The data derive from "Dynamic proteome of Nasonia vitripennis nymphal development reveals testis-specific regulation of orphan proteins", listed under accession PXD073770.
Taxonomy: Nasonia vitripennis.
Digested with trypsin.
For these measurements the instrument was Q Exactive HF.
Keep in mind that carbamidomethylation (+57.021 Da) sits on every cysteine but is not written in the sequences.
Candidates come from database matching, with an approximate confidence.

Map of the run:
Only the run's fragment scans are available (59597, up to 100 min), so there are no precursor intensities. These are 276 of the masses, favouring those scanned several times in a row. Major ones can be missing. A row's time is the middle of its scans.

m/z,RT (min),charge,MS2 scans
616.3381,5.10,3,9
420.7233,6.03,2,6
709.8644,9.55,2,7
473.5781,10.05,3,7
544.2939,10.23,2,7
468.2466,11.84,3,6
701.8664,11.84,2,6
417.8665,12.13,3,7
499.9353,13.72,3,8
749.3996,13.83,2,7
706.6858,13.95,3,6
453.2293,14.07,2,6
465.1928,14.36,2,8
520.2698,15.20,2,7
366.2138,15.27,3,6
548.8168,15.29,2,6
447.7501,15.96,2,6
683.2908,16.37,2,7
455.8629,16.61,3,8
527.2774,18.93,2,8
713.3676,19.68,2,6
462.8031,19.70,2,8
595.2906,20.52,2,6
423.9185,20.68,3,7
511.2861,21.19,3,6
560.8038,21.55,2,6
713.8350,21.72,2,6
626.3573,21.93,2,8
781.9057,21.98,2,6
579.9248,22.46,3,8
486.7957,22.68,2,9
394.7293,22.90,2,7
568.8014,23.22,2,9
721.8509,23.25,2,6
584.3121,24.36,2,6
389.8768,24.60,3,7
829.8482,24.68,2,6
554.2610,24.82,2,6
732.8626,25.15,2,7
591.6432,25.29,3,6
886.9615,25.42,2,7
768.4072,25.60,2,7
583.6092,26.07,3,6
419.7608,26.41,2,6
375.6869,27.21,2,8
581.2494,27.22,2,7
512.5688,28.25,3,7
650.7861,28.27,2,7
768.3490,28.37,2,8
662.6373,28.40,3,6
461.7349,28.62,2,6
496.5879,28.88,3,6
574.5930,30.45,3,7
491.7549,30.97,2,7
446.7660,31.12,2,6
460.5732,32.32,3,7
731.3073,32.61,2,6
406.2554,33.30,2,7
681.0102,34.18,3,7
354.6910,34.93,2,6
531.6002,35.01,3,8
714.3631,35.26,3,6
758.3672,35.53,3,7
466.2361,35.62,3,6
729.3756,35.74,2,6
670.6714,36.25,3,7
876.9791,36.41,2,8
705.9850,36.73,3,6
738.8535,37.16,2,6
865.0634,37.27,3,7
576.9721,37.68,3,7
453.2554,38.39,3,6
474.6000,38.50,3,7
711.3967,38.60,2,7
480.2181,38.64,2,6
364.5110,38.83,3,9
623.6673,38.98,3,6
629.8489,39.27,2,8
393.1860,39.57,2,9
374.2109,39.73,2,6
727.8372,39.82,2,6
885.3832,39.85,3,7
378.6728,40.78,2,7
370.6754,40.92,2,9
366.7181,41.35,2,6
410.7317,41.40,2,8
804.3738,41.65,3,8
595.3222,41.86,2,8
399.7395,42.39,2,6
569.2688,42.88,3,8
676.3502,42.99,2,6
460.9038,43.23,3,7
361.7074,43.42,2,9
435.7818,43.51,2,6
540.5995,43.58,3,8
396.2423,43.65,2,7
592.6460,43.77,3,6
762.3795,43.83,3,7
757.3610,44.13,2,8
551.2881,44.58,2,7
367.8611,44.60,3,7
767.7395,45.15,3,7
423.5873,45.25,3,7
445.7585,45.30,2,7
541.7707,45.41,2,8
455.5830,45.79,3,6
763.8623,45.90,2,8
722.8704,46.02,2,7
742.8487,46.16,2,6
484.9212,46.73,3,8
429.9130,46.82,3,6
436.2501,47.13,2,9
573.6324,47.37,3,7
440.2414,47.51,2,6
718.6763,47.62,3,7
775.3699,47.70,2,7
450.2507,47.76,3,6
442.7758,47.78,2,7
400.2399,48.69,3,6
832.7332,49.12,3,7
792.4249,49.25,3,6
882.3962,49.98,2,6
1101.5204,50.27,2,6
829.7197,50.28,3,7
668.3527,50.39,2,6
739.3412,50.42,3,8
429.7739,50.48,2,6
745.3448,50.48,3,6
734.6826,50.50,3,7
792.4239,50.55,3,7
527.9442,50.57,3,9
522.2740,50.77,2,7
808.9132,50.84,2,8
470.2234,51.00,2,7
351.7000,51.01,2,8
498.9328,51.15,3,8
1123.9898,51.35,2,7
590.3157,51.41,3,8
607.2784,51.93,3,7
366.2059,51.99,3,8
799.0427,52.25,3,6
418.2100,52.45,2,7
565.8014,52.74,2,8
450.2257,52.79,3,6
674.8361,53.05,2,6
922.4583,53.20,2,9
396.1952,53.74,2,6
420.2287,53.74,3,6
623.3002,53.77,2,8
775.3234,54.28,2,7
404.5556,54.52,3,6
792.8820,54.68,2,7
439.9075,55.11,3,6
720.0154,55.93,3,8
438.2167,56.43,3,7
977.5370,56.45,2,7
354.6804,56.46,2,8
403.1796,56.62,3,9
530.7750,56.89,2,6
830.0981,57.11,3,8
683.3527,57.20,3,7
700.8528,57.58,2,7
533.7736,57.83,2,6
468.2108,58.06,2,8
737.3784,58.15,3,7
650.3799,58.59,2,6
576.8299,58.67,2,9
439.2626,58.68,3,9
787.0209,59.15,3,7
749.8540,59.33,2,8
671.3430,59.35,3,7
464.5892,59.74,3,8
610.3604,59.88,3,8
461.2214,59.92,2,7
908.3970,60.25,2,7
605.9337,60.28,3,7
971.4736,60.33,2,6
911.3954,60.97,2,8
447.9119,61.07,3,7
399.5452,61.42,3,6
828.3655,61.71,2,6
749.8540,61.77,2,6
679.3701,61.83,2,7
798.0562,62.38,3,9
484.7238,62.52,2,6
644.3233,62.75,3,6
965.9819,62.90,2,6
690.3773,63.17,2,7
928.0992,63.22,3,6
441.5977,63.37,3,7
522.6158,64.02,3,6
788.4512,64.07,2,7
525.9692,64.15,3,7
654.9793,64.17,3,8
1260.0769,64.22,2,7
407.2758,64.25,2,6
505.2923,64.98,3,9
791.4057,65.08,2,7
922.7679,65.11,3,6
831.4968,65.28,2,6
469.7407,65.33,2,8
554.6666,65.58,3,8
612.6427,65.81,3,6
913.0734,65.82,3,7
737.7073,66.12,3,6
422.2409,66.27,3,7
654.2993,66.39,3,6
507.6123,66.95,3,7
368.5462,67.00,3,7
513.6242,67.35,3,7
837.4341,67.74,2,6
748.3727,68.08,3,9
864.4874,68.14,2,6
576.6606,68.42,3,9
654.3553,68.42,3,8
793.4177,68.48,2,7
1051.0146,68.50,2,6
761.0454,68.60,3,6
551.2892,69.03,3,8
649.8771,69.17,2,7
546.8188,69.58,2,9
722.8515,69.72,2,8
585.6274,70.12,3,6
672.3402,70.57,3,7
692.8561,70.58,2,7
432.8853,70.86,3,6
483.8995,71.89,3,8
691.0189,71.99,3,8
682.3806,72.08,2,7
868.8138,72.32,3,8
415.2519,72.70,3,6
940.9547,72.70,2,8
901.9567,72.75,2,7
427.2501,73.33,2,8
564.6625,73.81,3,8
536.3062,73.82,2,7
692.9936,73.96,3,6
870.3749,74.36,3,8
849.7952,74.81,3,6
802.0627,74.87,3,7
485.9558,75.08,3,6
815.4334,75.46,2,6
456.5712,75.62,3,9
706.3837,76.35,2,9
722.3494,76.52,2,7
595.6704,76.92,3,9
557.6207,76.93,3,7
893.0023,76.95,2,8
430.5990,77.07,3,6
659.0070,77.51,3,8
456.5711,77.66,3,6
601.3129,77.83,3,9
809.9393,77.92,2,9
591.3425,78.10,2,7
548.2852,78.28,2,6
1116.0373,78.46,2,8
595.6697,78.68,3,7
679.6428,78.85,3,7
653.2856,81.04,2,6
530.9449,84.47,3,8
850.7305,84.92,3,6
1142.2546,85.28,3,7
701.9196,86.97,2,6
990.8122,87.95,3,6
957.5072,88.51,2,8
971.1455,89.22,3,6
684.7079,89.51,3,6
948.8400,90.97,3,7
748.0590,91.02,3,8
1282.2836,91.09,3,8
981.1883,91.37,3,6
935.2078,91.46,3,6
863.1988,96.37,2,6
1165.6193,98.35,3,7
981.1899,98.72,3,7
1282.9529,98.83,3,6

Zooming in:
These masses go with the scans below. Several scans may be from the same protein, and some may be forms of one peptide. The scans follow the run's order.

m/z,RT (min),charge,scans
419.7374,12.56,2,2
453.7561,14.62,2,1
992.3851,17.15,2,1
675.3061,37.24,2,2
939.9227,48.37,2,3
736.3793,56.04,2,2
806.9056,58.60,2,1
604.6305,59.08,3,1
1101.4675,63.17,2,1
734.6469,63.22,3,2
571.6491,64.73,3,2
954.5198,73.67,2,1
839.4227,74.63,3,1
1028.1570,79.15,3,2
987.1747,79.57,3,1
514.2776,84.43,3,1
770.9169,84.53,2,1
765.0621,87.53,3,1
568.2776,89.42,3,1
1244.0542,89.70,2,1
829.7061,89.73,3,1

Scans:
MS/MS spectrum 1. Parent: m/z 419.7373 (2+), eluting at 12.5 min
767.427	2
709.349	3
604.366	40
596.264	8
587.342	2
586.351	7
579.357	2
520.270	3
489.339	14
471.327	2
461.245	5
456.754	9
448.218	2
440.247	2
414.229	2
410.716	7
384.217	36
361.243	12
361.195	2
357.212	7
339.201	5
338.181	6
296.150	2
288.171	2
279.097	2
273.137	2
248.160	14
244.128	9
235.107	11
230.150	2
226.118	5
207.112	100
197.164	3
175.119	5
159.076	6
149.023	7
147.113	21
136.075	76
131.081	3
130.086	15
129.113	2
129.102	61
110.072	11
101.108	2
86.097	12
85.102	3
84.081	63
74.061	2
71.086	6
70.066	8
Shortlist:
1. AYDKLTK (confident)
Matched peaks:
imm. T: 74.061
imm. K-NH3: 84.081
imm. L/I: 86.097
imm. K: 101.108
y1-H2O: 129.102
y1-NH3: 130.086
imm. Y: 136.075
y1: 147.113
a2: 207.112
y2-H2O: 230.150
b2: 235.107
int. DK: 244.128
y2: 248.160
int. YD: 279.097
int. DKL: 357.212
y3: 361.243
y6²⁺: 384.217
y4-H2O: 471.327
y4: 489.339
y5-H2O: 586.351
y5-NH3: 587.342
y5: 604.366
y6: 767.427

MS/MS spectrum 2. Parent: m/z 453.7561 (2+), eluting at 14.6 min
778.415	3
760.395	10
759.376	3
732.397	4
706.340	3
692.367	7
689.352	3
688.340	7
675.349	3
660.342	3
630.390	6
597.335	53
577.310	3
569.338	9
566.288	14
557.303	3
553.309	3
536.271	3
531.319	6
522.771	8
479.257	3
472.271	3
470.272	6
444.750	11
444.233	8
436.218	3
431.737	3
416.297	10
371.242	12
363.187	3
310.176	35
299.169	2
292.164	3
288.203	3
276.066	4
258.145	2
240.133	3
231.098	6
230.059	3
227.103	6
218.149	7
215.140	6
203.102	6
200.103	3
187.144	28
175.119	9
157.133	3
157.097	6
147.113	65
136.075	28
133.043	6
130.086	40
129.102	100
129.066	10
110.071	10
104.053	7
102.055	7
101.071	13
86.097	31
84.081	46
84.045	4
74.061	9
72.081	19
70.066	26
Shortlist:
1. TIRPEYK (fairly confident)
Matched peaks:
imm. P: 70.066
a1: 74.061
imm. E-H2O: 84.045
imm. K-NH3: 84.081
imm. L/I: 86.097
imm. E: 102.055
y1-H2O: 129.102
y1-NH3: 130.086
imm. Y: 136.075
y1: 147.113
a2: 187.144
b2: 215.140
int. PE: 227.103
y2-H2O: 292.164
b5²⁺: 299.169
y2: 310.176
b3: 371.242
precursor-H2O²⁺: 444.750
y4: 536.271
a5: 569.338
b5: 597.335
y5-NH3: 675.349
y5: 692.367
b6: 760.395

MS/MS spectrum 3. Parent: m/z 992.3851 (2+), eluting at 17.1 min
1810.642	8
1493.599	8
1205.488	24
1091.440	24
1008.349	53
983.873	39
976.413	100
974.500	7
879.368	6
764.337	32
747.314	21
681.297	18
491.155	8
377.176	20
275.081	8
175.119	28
Shortlist:
1. CNTDCKNDPDNCISDR (confident)
Matched peaks:
y1: 175.119
b2: 275.081
y3: 377.176
b4: 491.155
y12²⁺: 747.314
y6: 764.337
y7: 879.368
y8: 976.413
precursor-NH3²⁺: 983.873
b8: 1008.349
y9: 1091.440
y10: 1205.488
y12: 1493.599

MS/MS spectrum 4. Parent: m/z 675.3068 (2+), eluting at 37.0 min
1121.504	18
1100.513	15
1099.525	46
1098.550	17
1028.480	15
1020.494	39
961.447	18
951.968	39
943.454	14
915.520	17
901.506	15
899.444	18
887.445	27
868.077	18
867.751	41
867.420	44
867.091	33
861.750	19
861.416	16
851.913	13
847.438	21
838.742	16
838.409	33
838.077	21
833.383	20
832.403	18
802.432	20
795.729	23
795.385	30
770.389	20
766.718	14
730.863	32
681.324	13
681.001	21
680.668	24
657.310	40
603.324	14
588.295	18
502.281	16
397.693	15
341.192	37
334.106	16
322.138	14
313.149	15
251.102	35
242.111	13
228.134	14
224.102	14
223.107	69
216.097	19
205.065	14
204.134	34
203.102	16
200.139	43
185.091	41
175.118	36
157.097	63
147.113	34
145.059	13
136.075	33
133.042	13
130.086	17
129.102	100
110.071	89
Shortlist:
1. SYAEELMNHGAK (fairly confident)
Matched peaks:
imm. H: 110.071
y1-H2O: 129.102
y1-NH3: 130.086
imm. Y: 136.075
y1: 147.113
y2-H2O: 200.139
a2: 223.107
b2: 251.102
b3: 322.138
y6: 657.310
y7: 770.389
y8: 899.444
y9: 1028.480
y10: 1099.525

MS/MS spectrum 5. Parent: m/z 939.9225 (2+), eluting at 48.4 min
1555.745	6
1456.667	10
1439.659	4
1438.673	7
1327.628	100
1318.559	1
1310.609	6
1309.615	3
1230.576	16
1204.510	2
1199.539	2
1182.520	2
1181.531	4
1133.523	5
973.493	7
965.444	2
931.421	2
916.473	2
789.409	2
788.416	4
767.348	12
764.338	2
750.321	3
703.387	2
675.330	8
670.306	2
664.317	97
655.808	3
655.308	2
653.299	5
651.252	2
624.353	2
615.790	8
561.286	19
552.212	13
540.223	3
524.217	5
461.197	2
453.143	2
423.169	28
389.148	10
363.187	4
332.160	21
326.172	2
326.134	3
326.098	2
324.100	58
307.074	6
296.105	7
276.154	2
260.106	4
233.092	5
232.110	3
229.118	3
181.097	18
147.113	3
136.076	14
Shortlist:
1. YCVEPPCGQLNPTSEK (confident)
Matched peaks:
imm. Y: 136.076
y1: 147.113
int. VE: 229.118
int. CV-CO: 232.110
int. CV: 260.106
y2: 276.154
a2: 296.105
b2: 324.100
int. VEP: 326.172
y3: 363.187
int. CVE: 389.148
b3: 423.169
a4: 524.217
int. PPCGQ: 540.223
b4: 552.212
y5: 561.286
y11²⁺: 615.790
y12-H2O²⁺: 655.308
y12-NH3²⁺: 655.808
y12²⁺: 664.317
y6: 675.330
y7: 788.416
y8: 916.473
y9: 973.493
y10: 1133.523
b10: 1204.510
y11: 1230.576
y12-H2O: 1309.615
y12-NH3: 1310.609
b11: 1318.559
y12: 1327.628
y13: 1456.667
y14: 1555.745

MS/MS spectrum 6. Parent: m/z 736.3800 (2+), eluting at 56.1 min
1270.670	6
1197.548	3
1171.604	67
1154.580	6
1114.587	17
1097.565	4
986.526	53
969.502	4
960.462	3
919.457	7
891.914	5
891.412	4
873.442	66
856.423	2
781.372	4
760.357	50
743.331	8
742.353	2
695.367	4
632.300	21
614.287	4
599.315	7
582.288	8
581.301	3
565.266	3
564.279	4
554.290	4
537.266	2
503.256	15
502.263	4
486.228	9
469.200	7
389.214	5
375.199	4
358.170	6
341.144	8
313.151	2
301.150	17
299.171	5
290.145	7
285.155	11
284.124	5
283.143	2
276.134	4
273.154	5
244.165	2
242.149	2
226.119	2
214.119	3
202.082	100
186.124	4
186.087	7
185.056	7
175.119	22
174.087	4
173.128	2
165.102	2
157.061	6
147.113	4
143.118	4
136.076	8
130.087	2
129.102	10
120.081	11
Shortlist:
1. SNVGQLLQENVDR (confident)
Matched peaks:
a2: 174.087
y1: 175.119
b2-NH3: 185.056
int. GQ: 186.087
int. NV-CO: 186.124
b2: 202.082
int. NV: 214.119
int. QL: 242.149
a3: 273.154
b3-H2O: 283.143
b3-NH3: 284.124
int. VGQ: 285.155
y2: 290.145
int. GQL: 299.171
b3: 301.150
b4-NH3: 341.144
b4: 358.170
y3: 389.214
b5-NH3: 469.200
b5: 486.228
y4: 503.256
b6-H2O: 581.301
b6-NH3: 582.288
b6: 599.315
y5-H2O: 614.287
y5: 632.300
b7-NH3: 695.367
y6-H2O: 742.353
y6-NH3: 743.331
y6: 760.357
y7: 873.442
b9: 969.502
y8: 986.526
y9-NH3: 1097.565
y9: 1114.587
y10-NH3: 1154.580
y10: 1171.604
y11: 1270.670

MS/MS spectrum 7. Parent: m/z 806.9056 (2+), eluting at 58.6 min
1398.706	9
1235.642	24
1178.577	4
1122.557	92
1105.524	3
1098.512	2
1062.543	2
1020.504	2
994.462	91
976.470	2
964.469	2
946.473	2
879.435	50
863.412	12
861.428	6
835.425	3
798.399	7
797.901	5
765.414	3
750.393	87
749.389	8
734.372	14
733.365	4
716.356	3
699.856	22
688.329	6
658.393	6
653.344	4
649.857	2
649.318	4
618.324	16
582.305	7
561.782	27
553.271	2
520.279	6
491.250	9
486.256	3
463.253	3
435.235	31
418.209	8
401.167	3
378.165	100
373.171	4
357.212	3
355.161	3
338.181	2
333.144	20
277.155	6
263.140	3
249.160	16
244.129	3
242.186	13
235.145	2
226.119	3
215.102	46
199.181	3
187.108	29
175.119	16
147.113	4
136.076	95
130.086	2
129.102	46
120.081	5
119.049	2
Shortlist:
1. DVYIKDEPAFPYR (confident)
Matched peaks:
imm. F: 120.081
imm. Y: 136.076
y1: 175.119
a2: 187.108
b2: 215.102
int. VY-CO: 235.145
int. IK: 242.186
int. KD: 244.129
int. YI-CO: 249.160
int. VY: 263.140
int. YI: 277.155
y2: 338.181
int. KDE-H2O: 355.161
int. IKD: 357.212
int. KDE: 373.171
b3: 378.165
y3-NH3: 418.209
y3: 435.235
a4: 463.253
int. IKDE: 486.256
b4: 491.250
int. YIKD: 520.279
y9-NH3²⁺: 553.271
y9²⁺: 561.782
y4: 582.305
y10²⁺: 618.324
y5: 653.344
y11²⁺: 699.856
b6-H2O: 716.356
y6-NH3: 733.365
b6: 734.372
y12²⁺: 749.389
y6: 750.393
precursor-H2O²⁺: 797.901
precursor-H2O²⁺ 13C: 798.399
a7: 835.425
y7-H2O: 861.428
b7: 863.412
y7: 879.435
y8: 994.462
y9-NH3: 1105.524
y9: 1122.557
b10: 1178.577
y10: 1235.642
y11: 1398.706

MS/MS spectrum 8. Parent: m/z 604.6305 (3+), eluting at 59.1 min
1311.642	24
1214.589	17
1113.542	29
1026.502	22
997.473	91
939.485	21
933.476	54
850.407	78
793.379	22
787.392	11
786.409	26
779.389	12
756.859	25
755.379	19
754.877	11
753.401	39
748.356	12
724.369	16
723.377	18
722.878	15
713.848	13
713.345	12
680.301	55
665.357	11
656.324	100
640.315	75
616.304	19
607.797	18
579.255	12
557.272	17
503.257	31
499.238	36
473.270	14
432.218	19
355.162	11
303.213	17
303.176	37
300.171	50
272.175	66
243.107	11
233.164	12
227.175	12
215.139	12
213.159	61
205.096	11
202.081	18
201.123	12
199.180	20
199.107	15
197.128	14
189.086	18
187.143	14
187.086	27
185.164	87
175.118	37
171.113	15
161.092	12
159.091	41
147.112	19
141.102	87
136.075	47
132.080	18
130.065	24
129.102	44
Shortlist:
1. LWSNPTSSWIHAEQR (confident)
Matched peaks:
imm. W: 159.091
y1: 175.118
a2: 272.175
b2: 300.171
y2: 303.176
y3: 432.218
y4: 503.257
y9²⁺: 557.272
y10²⁺: 607.797
y5: 640.315
y11²⁺: 656.324
y12²⁺: 713.345
y12²⁺ 13C: 713.848
y13-NH3²⁺: 748.356
y6: 753.401
y13²⁺: 756.859
y7: 939.485
y8: 1026.502
y9: 1113.542
y10: 1214.589
y11: 1311.642

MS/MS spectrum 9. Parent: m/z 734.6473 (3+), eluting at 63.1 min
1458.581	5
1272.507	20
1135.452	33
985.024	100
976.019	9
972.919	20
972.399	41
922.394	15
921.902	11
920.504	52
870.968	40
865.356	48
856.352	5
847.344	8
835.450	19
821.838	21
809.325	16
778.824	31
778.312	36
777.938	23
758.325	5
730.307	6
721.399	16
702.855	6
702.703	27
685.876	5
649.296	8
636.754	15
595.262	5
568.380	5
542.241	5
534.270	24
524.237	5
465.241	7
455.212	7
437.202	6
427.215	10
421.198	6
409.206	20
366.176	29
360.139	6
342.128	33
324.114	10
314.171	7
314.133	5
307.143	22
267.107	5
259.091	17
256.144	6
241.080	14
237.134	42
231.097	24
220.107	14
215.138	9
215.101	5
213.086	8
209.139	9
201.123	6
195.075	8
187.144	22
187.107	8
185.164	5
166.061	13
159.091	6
Shortlist:
1. EETLSSPWHYYCDGGLCK (confident)
Matched peaks:
imm. W: 159.091
a2: 231.097
b2-H2O: 241.080
b2: 259.091
y2: 307.143
b3-H2O: 342.128
b3: 360.139
int. PWH: 421.198
b4-H2O: 455.212
y5: 534.270
b5-H2O: 542.241
y10²⁺: 636.754
y6: 649.296
y7: 809.325
y13²⁺: 821.838
y14-H2O²⁺: 856.352
y14²⁺: 865.356
y15²⁺: 921.902
y8: 972.399
y9: 1135.452
y10: 1272.507
y11: 1458.581

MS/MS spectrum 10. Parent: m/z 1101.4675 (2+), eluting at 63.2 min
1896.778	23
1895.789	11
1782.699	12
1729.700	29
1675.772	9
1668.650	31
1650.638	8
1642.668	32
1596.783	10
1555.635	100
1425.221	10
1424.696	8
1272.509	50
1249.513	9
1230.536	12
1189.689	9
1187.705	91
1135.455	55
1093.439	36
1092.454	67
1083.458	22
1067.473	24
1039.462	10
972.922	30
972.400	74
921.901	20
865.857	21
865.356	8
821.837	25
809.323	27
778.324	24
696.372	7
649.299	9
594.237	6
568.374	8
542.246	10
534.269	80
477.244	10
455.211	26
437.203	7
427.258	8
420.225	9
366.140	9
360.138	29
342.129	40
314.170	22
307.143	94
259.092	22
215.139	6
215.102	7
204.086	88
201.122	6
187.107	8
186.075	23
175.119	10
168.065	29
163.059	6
The same neutral mass as scan 9, at another charge and at about the same time. The peaks in common include that scan's y6, y7, y8, y9, y10, y13²⁺, y14²⁺ and y15²⁺.
Shortlist:
1. EETLSSPWHYYCDGGLCK (confident)
Matched peaks:
int. LS: 201.122
int. TL: 215.139
b2: 259.092
y2: 307.143
b3-H2O: 342.129
b3: 360.138
y3: 420.225
b4-H2O: 455.211
y4: 477.244
y5: 534.269
b5-H2O: 542.246
y6: 649.299
y12²⁺: 778.324
y7: 809.323
y13²⁺: 821.837
y14²⁺: 865.356
y15²⁺: 921.901
y8: 972.400
b9: 1067.473
precursor-H2O²⁺: 1092.454
y9: 1135.455
b10: 1230.536
y10: 1272.509
y12: 1555.635
y13: 1642.668
b13-H2O: 1650.638
b13: 1668.650
y14: 1729.700
b15: 1782.699
b16: 1895.789
b16 13C: 1896.778

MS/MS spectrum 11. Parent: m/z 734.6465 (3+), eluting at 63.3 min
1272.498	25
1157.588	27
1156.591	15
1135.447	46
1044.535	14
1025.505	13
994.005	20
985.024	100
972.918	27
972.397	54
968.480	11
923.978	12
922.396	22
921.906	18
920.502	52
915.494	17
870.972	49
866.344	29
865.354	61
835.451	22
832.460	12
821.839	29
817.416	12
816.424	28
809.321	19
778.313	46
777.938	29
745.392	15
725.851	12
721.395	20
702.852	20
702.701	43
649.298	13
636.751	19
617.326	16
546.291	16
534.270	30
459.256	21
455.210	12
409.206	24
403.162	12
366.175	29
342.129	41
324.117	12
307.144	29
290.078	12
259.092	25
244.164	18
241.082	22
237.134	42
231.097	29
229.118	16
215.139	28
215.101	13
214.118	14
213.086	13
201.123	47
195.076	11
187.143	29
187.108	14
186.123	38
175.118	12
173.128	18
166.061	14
Same precursor as scan 9 and at about the same time. Shared peaks include scan 9's y7, y8, y9, y10, y10²⁺, y13²⁺, y14²⁺ and y15²⁺.
Shortlist:
1. EETLSSPWHYYCDGGLCK (confident)
Matched peaks:
a2: 231.097
b2-H2O: 241.082
b2: 259.092
y2: 307.144
b3-H2O: 342.129
b4-H2O: 455.210
y5: 534.270
y10²⁺: 636.751
y6: 649.298
y12²⁺: 778.313
y7: 809.321
y13²⁺: 821.839
y14²⁺: 865.354
y15²⁺: 921.906
y8: 972.397
y9: 1135.447
y10: 1272.498

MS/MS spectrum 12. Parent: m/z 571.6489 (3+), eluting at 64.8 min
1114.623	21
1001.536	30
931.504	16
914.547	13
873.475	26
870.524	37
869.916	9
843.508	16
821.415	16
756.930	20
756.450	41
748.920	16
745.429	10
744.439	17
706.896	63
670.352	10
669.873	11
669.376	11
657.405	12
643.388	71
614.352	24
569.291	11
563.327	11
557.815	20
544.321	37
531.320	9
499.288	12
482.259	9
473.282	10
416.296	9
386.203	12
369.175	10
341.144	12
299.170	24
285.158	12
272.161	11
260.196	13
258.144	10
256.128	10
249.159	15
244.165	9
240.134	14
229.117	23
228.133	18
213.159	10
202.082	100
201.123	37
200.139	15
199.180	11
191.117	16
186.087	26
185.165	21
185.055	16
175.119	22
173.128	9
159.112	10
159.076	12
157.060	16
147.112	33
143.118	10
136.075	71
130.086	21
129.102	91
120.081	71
Relative to scan 6, the neutral mass is about 241.18 Da heavier. Shared peaks include that scan's b2. Moved by the same mass: that scan's y1 to 416.296 (y3 here), y2 to 531.320 (y4 here), y4 to 744.439 (y6 here), y5 to 873.475 (y7 here), y6 to 1001.536 (y8 here).
Shortlist:
1. SNVGQLLQENVDRLK (confident)
Matched peaks:
y1-H2O: 129.102
y1-NH3: 130.086
y1: 147.112
b2-NH3: 185.055
y3-NH3²⁺: 200.139
b2: 202.082
y2: 260.196
int. VGQ: 285.158
int. GQL: 299.170
b4-NH3: 341.144
y3: 416.296
y4: 531.320
y9²⁺: 557.815
y10²⁺: 614.352
y11-H2O²⁺: 669.376
y11-NH3²⁺: 669.873
y12²⁺: 706.896
y6: 744.439
y7: 873.475
y8: 1001.536
y9: 1114.623
Another precursor seems to contribute: TGINIVANALR, 2+, precursor 571.34. Ions: b2 159.076, y1 175.119, b3 272.161, b4 386.203, y4 473.282, b5 499.288, y5 544.321, y6 643.388

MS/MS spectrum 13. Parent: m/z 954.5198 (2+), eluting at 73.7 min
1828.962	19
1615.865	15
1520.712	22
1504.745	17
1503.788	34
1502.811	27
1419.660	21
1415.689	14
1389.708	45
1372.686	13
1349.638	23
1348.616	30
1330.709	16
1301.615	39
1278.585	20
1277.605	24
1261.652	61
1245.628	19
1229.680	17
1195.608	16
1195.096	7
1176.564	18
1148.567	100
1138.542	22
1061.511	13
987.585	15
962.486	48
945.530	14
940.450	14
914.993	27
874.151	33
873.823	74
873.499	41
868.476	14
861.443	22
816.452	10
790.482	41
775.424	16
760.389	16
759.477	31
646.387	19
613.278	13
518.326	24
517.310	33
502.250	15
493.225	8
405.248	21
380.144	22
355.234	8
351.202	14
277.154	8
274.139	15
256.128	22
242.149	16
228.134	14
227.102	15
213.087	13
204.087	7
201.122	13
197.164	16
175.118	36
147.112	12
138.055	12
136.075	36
Shortlist:
1. KYIIQIWTTGADATIGR at M+1 (confident)
Matched peaks:
imm. Y: 136.075
y1: 175.118
int. IIQ: 355.234
b3: 405.248
y5: 517.310
b4: 518.326
b5: 646.387
b6: 759.477
y8: 760.389
y9: 861.443
y10: 962.486
y11: 1148.567
y12: 1261.652
y13-NH3: 1372.686
y13: 1389.708
y14: 1502.811
y15: 1615.865

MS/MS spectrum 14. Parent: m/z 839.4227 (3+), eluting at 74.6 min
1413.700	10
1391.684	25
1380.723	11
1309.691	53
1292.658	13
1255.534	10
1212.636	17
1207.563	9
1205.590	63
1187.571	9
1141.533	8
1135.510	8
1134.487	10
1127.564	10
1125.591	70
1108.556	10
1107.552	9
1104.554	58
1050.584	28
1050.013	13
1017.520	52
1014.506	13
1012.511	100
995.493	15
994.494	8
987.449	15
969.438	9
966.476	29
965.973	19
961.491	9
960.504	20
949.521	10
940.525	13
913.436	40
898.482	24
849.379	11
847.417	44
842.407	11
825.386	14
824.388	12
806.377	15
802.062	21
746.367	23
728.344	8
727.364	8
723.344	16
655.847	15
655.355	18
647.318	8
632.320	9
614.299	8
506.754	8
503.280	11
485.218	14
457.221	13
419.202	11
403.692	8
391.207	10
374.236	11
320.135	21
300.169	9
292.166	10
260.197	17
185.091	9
Shortlist:
1. ANNGKELDAVLWTSGLTNEENLK (confident)
Matched peaks:
y2: 260.197
int. LW: 300.169
y3: 374.236
b9²⁺: 457.221
y4: 503.280
b10²⁺: 506.754
b6: 614.299
y5: 632.320
b7: 727.364
y6-H2O: 728.344
y6: 746.367
b8-H2O: 824.388
b8-NH3: 825.386
b8: 842.407
y7: 847.417
b9: 913.436
y8: 960.504
b10-H2O: 994.494
b10-NH3: 995.493
b10: 1012.511
y9: 1017.520
y10: 1104.554
b11-NH3: 1108.556
b11: 1125.591
y11-H2O: 1187.571
y11: 1205.590
y12: 1391.684
Another precursor seems to contribute: HQDQTLTYM(+15.99)APSINGGYFSIVR, 3+, precursor 838.74. Ions: b6 723.344, y8 898.482, b8 987.449, b9 1134.487, y11 1212.636, y12 1309.691, y13 1380.723

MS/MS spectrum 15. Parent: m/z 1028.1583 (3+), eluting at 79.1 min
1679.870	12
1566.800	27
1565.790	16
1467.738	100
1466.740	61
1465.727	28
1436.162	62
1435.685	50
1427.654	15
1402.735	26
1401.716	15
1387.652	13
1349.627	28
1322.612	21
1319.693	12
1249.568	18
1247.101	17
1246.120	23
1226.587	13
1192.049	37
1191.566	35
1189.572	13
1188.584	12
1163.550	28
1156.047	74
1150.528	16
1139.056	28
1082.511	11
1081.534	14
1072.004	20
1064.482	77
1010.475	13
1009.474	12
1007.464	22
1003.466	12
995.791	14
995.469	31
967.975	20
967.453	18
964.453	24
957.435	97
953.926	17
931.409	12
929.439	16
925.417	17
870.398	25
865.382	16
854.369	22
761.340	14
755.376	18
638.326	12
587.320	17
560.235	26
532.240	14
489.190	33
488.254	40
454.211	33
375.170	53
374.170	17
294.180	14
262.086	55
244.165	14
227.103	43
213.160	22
Shortlist:
1. VLPEFDAPAHVGEGWQWVGHDTTVCFK (confident)
Matched peaks:
b2: 213.160
y2: 294.180
int. PEF: 374.170
y3: 454.211
int. PEFDA: 560.235
y6: 755.376
y7: 870.398
y15²⁺: 925.417
y16²⁺: 953.926
y25³⁺: 957.435
y17²⁺: 1003.466
y8: 1007.464
y9: 1064.482
y18²⁺: 1072.004
y20²⁺: 1156.047
y10: 1163.550
y21²⁺: 1191.566
y23²⁺: 1322.612
y11: 1349.627

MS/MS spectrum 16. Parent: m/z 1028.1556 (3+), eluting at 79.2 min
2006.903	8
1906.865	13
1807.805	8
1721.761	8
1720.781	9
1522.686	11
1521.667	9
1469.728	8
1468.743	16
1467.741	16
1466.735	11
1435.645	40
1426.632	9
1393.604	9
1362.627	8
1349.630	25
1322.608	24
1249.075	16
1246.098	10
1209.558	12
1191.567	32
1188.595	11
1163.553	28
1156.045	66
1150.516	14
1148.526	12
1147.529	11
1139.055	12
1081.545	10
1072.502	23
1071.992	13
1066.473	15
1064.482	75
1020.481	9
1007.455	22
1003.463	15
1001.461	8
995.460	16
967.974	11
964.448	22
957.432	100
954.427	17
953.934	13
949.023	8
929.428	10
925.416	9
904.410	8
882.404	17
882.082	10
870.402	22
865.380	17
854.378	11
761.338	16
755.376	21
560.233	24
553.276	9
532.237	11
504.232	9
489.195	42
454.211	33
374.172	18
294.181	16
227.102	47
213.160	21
Same precursor as scan 15 and at about the same time. The peaks in common include that scan's y15²⁺, y16²⁺, y17²⁺, y18²⁺, y20²⁺, y21²⁺, y23²⁺ and y25³⁺.
Shortlist:
1. VLPEFDAPAHVGEGWQWVGHDTTVCFK (confident)
Matched peaks:
b2: 213.160
int. PE: 227.102
y2: 294.181
int. PEF: 374.172
y3: 454.211
int. PEFD: 489.195
y8²⁺: 504.232
y4: 553.276
int. PEFDA: 560.233
y6: 755.376
y7: 870.402
y15²⁺: 925.416
y16²⁺: 953.934
y25³⁺: 957.432
b18-NH3²⁺: 1001.461
y17²⁺: 1003.463
y8: 1007.455
y9: 1064.482
y18²⁺: 1071.992
y18²⁺ 13C: 1072.502
y20-NH3²⁺: 1147.529
y20²⁺: 1156.045
y10: 1163.553
y21²⁺: 1191.567
y22²⁺: 1249.075
y23²⁺: 1322.608
y11: 1349.630
y25-H2O²⁺: 1426.632
y25²⁺: 1435.645
y14: 1720.781
y16: 1906.865

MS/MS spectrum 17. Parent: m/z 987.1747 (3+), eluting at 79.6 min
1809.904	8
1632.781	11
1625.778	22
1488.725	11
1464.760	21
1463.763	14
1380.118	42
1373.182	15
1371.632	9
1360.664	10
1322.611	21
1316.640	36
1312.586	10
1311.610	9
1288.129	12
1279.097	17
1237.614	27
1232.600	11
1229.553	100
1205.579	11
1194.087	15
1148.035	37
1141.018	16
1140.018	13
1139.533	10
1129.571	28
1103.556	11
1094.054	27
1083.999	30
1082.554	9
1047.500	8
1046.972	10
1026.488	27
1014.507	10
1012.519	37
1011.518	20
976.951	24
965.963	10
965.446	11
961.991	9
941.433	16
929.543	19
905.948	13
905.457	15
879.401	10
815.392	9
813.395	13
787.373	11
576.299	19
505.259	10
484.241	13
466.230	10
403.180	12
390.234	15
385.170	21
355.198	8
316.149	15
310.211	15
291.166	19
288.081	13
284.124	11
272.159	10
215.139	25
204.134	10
Shortlist:
1. LTLGTSEAYTIAIHQQEDGELIADVSGK (fairly confident)
Matched peaks:
y2: 204.134
b2: 215.139
int. TLG: 272.159
y3: 291.166
b3-H2O: 310.211
y4: 390.234
y5: 505.259
y6: 576.299
y15²⁺: 813.395
y17²⁺: 905.457
y18²⁺: 961.991
y19²⁺: 1012.519
y20²⁺: 1094.054
y11: 1103.556
y21²⁺: 1129.571
y22²⁺: 1194.087
y12: 1232.600
y23²⁺: 1237.614
y24²⁺: 1288.129
y25²⁺: 1316.640
y13: 1360.664
y26²⁺: 1373.182
y14: 1488.725
y15: 1625.778
y17: 1809.904

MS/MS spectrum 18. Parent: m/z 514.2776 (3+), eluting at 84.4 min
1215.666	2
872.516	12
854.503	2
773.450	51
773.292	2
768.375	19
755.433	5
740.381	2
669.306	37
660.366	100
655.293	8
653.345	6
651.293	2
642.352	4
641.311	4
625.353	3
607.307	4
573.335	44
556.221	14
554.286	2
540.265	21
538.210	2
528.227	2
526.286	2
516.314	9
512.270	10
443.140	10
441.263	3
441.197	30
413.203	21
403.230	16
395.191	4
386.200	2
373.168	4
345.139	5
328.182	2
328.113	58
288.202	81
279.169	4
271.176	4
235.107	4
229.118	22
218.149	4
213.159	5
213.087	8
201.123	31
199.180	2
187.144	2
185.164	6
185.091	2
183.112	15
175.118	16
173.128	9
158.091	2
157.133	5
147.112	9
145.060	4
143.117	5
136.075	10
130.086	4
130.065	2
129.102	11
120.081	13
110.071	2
Shortlist:
1. LDPDDIVLSGIDLR (confident)
Matched peaks:
int. SG: 145.060
y1-NH3: 158.091
y1: 175.118
int. DP-CO: 185.091
int. IV-CO: 185.164
a2: 201.123
int. DP: 213.087
int. IV: 213.159
b2: 229.118
y2-NH3: 271.176
y2: 288.202
int. DPD: 328.113
int. SGID: 373.168
y3-NH3: 386.200
y3: 403.230
a4: 413.203
b4: 441.197
int. DPDD: 443.140
y4: 516.314
a5: 528.227
b5-H2O: 538.210
int. PDDIV: 540.265
b5: 556.221
y5: 573.335
a6: 641.311
y6-H2O: 642.352
b6-H2O: 651.293
int. PDDIVL: 653.345
y6: 660.366
b6: 669.306
a7: 740.381
y7-H2O: 755.433
b7: 768.375
y7: 773.450
y8-H2O: 854.503
y8: 872.516
y11: 1215.666

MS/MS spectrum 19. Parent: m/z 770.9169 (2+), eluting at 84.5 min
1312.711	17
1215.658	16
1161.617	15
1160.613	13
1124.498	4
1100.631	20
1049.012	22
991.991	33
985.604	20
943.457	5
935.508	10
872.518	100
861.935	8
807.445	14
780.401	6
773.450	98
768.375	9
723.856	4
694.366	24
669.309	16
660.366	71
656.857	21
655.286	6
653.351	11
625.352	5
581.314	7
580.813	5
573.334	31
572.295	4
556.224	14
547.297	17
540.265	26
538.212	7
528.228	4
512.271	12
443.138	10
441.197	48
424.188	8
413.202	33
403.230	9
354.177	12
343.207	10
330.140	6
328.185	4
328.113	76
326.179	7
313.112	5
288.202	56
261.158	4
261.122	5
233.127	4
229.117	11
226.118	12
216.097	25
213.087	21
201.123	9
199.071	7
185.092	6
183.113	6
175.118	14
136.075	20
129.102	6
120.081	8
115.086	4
The same neutral mass as scan 18, in a different charge state and at about the same time. Shared peaks include that scan's y1, y2, y3, y5, y6, y7, y8 and y11.
Shortlist:
1. LDPDDIVLSGIDLR (confident)
Matched peaks:
y1: 175.118
int. DP-CO: 185.092
a2: 201.123
int. DP: 213.087
b2: 229.117
y2: 288.202
int. DPD: 328.113
int. DIV: 328.185
y3: 403.230
a4: 413.202
b4: 441.197
int. DPDD: 443.138
a5: 528.228
b5-H2O: 538.212
int. PDDIV: 540.265
b5: 556.224
y5: 573.334
int. PDDIVL: 653.351
y12²⁺: 656.857
y6: 660.366
b6: 669.309
b7: 768.375
y7: 773.450
y8: 872.518
y9: 985.604
y10: 1100.631
y11: 1215.658
y12: 1312.711

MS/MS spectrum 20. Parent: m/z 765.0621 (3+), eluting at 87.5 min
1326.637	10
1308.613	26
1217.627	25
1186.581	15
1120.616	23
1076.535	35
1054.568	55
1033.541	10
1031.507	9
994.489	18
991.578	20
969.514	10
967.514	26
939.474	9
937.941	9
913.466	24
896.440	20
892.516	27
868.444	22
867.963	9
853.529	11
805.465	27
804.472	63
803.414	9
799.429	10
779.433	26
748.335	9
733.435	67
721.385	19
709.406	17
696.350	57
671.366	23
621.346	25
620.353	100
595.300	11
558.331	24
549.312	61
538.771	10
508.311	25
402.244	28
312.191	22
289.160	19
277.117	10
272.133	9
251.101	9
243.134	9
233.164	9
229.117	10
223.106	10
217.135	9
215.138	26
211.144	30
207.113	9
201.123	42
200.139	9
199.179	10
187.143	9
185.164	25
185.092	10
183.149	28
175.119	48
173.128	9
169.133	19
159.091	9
Shortlist:
1. PITPVYQNYYSYAIAFLNR (confident)
Matched peaks:
y1: 175.119
a2: 183.149
int. IT-CO: 187.143
b2: 211.144
int. IT: 215.138
int. YS-CO: 223.106
int. YS: 251.101
y2-NH3: 272.133
y2: 289.160
b3: 312.191
y3: 402.244
b5: 508.311
y4: 549.312
y5: 620.353
b6: 671.366
y6: 733.435
b7: 799.429
y7: 804.472
b8-NH3: 896.440
b8: 913.466
y9: 1054.568
b9: 1076.535
y10: 1217.627
b11-H2O: 1308.613
b11: 1326.637

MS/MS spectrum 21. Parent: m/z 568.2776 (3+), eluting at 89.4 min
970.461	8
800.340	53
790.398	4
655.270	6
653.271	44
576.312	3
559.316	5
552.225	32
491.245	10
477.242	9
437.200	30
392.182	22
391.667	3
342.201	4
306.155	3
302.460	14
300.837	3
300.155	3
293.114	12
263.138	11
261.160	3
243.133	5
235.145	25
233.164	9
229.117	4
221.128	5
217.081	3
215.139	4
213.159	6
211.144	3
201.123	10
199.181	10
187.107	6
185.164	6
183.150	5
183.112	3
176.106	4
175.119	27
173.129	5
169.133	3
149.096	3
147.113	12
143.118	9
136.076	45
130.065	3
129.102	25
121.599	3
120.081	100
Shortlist:
1. VYEVLEGIFTDMMR (confident)
Matched peaks:
imm. F: 120.081
imm. Y: 136.076
y1: 175.119
int. VL-CO: 185.164
int. EV-CO: 201.123
int. VL: 213.159
int. LE-CO: 215.139
int. TD: 217.081
int. EV: 229.117
int. IF-CO: 233.164
a2: 235.145
int. LE: 243.133
int. IF: 261.160
b2: 263.138
int. YE: 293.114
int. LEG: 300.155
y2: 306.155
int. EVL: 342.201
y6-H2O²⁺: 391.667
b3: 392.182
y3: 437.200
b4: 491.245
y4: 552.225
y5: 653.271
b7: 790.398
y6: 800.340
y8: 970.461

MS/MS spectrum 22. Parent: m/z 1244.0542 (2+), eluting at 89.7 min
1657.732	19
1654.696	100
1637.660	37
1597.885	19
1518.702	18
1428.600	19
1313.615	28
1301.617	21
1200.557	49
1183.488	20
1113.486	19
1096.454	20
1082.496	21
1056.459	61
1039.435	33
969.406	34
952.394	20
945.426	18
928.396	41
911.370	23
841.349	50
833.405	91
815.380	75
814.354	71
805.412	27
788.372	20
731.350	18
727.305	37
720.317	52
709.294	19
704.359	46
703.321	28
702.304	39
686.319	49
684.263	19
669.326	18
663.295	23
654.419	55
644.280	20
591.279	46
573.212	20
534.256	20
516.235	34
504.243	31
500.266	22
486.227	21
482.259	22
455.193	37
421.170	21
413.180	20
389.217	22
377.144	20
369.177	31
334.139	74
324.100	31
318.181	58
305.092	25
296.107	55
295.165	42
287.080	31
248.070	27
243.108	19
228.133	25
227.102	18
Shortlist:
1. GIFADSLEPEWCLQNQGSCYL (confident)
Matched peaks:
int. GSC-H2O: 287.080
y2: 295.165
int. GSC: 305.092
b3: 318.181
int. FAD: 334.139
b4: 389.217
int. PEW: 413.180
int. FADS: 421.170
y3: 455.193
b5-H2O: 486.227
b5: 504.243
int. PEWC: 573.212
b6: 591.279
b7: 704.359
y6-H2O: 709.294
y6: 727.305
a8: 805.412
int. PEWCLQ: 814.354
b8: 833.405
y7: 841.349
y8: 969.406
y9: 1082.496
y11: 1428.600
b13: 1518.702
y13-NH3: 1637.660
y13: 1654.696

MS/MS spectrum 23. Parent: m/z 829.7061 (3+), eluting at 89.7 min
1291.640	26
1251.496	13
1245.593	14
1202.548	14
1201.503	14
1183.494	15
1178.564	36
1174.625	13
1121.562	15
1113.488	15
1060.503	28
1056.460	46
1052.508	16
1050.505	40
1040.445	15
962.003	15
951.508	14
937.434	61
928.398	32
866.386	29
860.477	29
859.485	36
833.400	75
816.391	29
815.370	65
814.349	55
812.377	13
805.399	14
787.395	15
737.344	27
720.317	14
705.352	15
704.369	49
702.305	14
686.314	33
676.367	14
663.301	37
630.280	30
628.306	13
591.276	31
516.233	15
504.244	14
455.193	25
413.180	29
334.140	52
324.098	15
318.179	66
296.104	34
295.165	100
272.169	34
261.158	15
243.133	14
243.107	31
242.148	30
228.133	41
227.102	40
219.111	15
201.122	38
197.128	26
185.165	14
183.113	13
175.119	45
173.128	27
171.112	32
Same neutral mass as scan 22, at another charge and at about the same time. Shared peaks include scan 22's b3, b5, b6, b7, b8, y2 and y3.
Shortlist:
1. GIFADSLEPEWCLQNQGSCYL (fairly confident)
Matched peaks:
b2: 171.112
y2: 295.165
b3: 318.179
int. FAD: 334.140
int. PEW: 413.180
y3: 455.193
b5: 504.244
b6: 591.276
a7: 676.367
b7: 704.369
int. PEWCLQ: 814.349
b8: 833.400
b11: 1245.593

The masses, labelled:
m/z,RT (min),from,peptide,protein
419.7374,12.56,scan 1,AYDKLTK,beta-N-acetylhexosaminidase (A0A7M7H8I5)
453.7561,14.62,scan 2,TIRPEYK,Alpha-galactosidase (A0A7M7LJT6)
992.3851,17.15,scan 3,CNTDCKNDPDNCISDR,Alpha-galactosidase (A0A7M7LJT6)
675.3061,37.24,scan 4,SYAEELMNHGAK,15-hydroxyprostaglandin dehydrogenase [NAD(+)] (A0A7M7H9I1)
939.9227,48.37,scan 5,YCVEPPCGQLNPTSEK,beta-N-acetylhexosaminidase (A0A7M7H8I5)
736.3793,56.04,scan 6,SNVGQLLQENVDR,beta-N-acetylhexosaminidase (A0A7M7H8I5)
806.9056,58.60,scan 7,DVYIKDEPAFPYR,beta-N-acetylhexosaminidase (A0A7M7H8I5)
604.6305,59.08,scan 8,LWSNPTSSWIHAEQR,beta-N-acetylhexosaminidase (A0A7M7H8I5)
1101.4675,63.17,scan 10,EETLSSPWHYYCDGGLCK,beta-N-acetylhexosaminidase (A0A7M7H8I5)
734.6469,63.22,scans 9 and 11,EETLSSPWHYYCDGGLCK,beta-N-acetylhexosaminidase (A0A7M7H8I5)
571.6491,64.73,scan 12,SNVGQLLQENVDRLK,beta-N-acetylhexosaminidase (A0A7M7H8I5)
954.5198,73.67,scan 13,KYIIQIWTTGADATIGR at M+1,beta-N-acetylhexosaminidase (A0A7M7H8I5)
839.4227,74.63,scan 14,ANNGKELDAVLWTSGLTNEENLK,beta-N-acetylhexosaminidase (A0A7M7H8I5)
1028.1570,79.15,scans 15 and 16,VLPEFDAPAHVGEGWQWVGHDTTVCFK,beta-N-acetylhexosaminidase (A0A7M7H8I5)
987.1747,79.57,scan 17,LTLGTSEAYTIAIHQQEDGELIADVSGK,beta-N-acetylhexosaminidase (A0A7M7H8I5)
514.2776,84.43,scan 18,LDPDDIVLSGIDLR,beta-N-acetylhexosaminidase (A0A7M7H8I5)
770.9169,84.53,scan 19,LDPDDIVLSGIDLR,beta-N-acetylhexosaminidase (A0A7M7H8I5)
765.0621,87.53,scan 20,PITPVYQNYYSYAIAFLNR,Alpha-galactosidase (A0A7M7LJT6)
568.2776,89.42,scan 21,VYEVLEGIFTDMMR,beta-N-acetylhexosaminidase (A0A7M7H8I5)
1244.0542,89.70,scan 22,GIFADSLEPEWCLQNQGSCYL,beta-N-acetylhexosaminidase (A0A7M7H8I5)
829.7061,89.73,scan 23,GIFADSLEPEWCLQNQGSCYL,beta-N-acetylhexosaminidase (A0A7M7H8I5)

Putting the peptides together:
- Scans 1, 5, 6, 7, 8, 9, 10, 11, 12, 13, 14, 15, 16, 17, 18, 19, 21, 22 and 23: 14 peptides of beta-N-acetylhexosaminidase (A0A7M7H8I5). These scans cover residues 42-59, 103-131, 164-191, 221-233, 315-341, 348-377, 429-458, 464-480, 576-590 and 602-622 of its 622 residues.
- Scans 2, 3 and 20: 3 peptides of Alpha-galactosidase (100117222, A0A7M7LJT6). These scans cover residues 41-56, 291-297 and 332-350 of its 438 residues.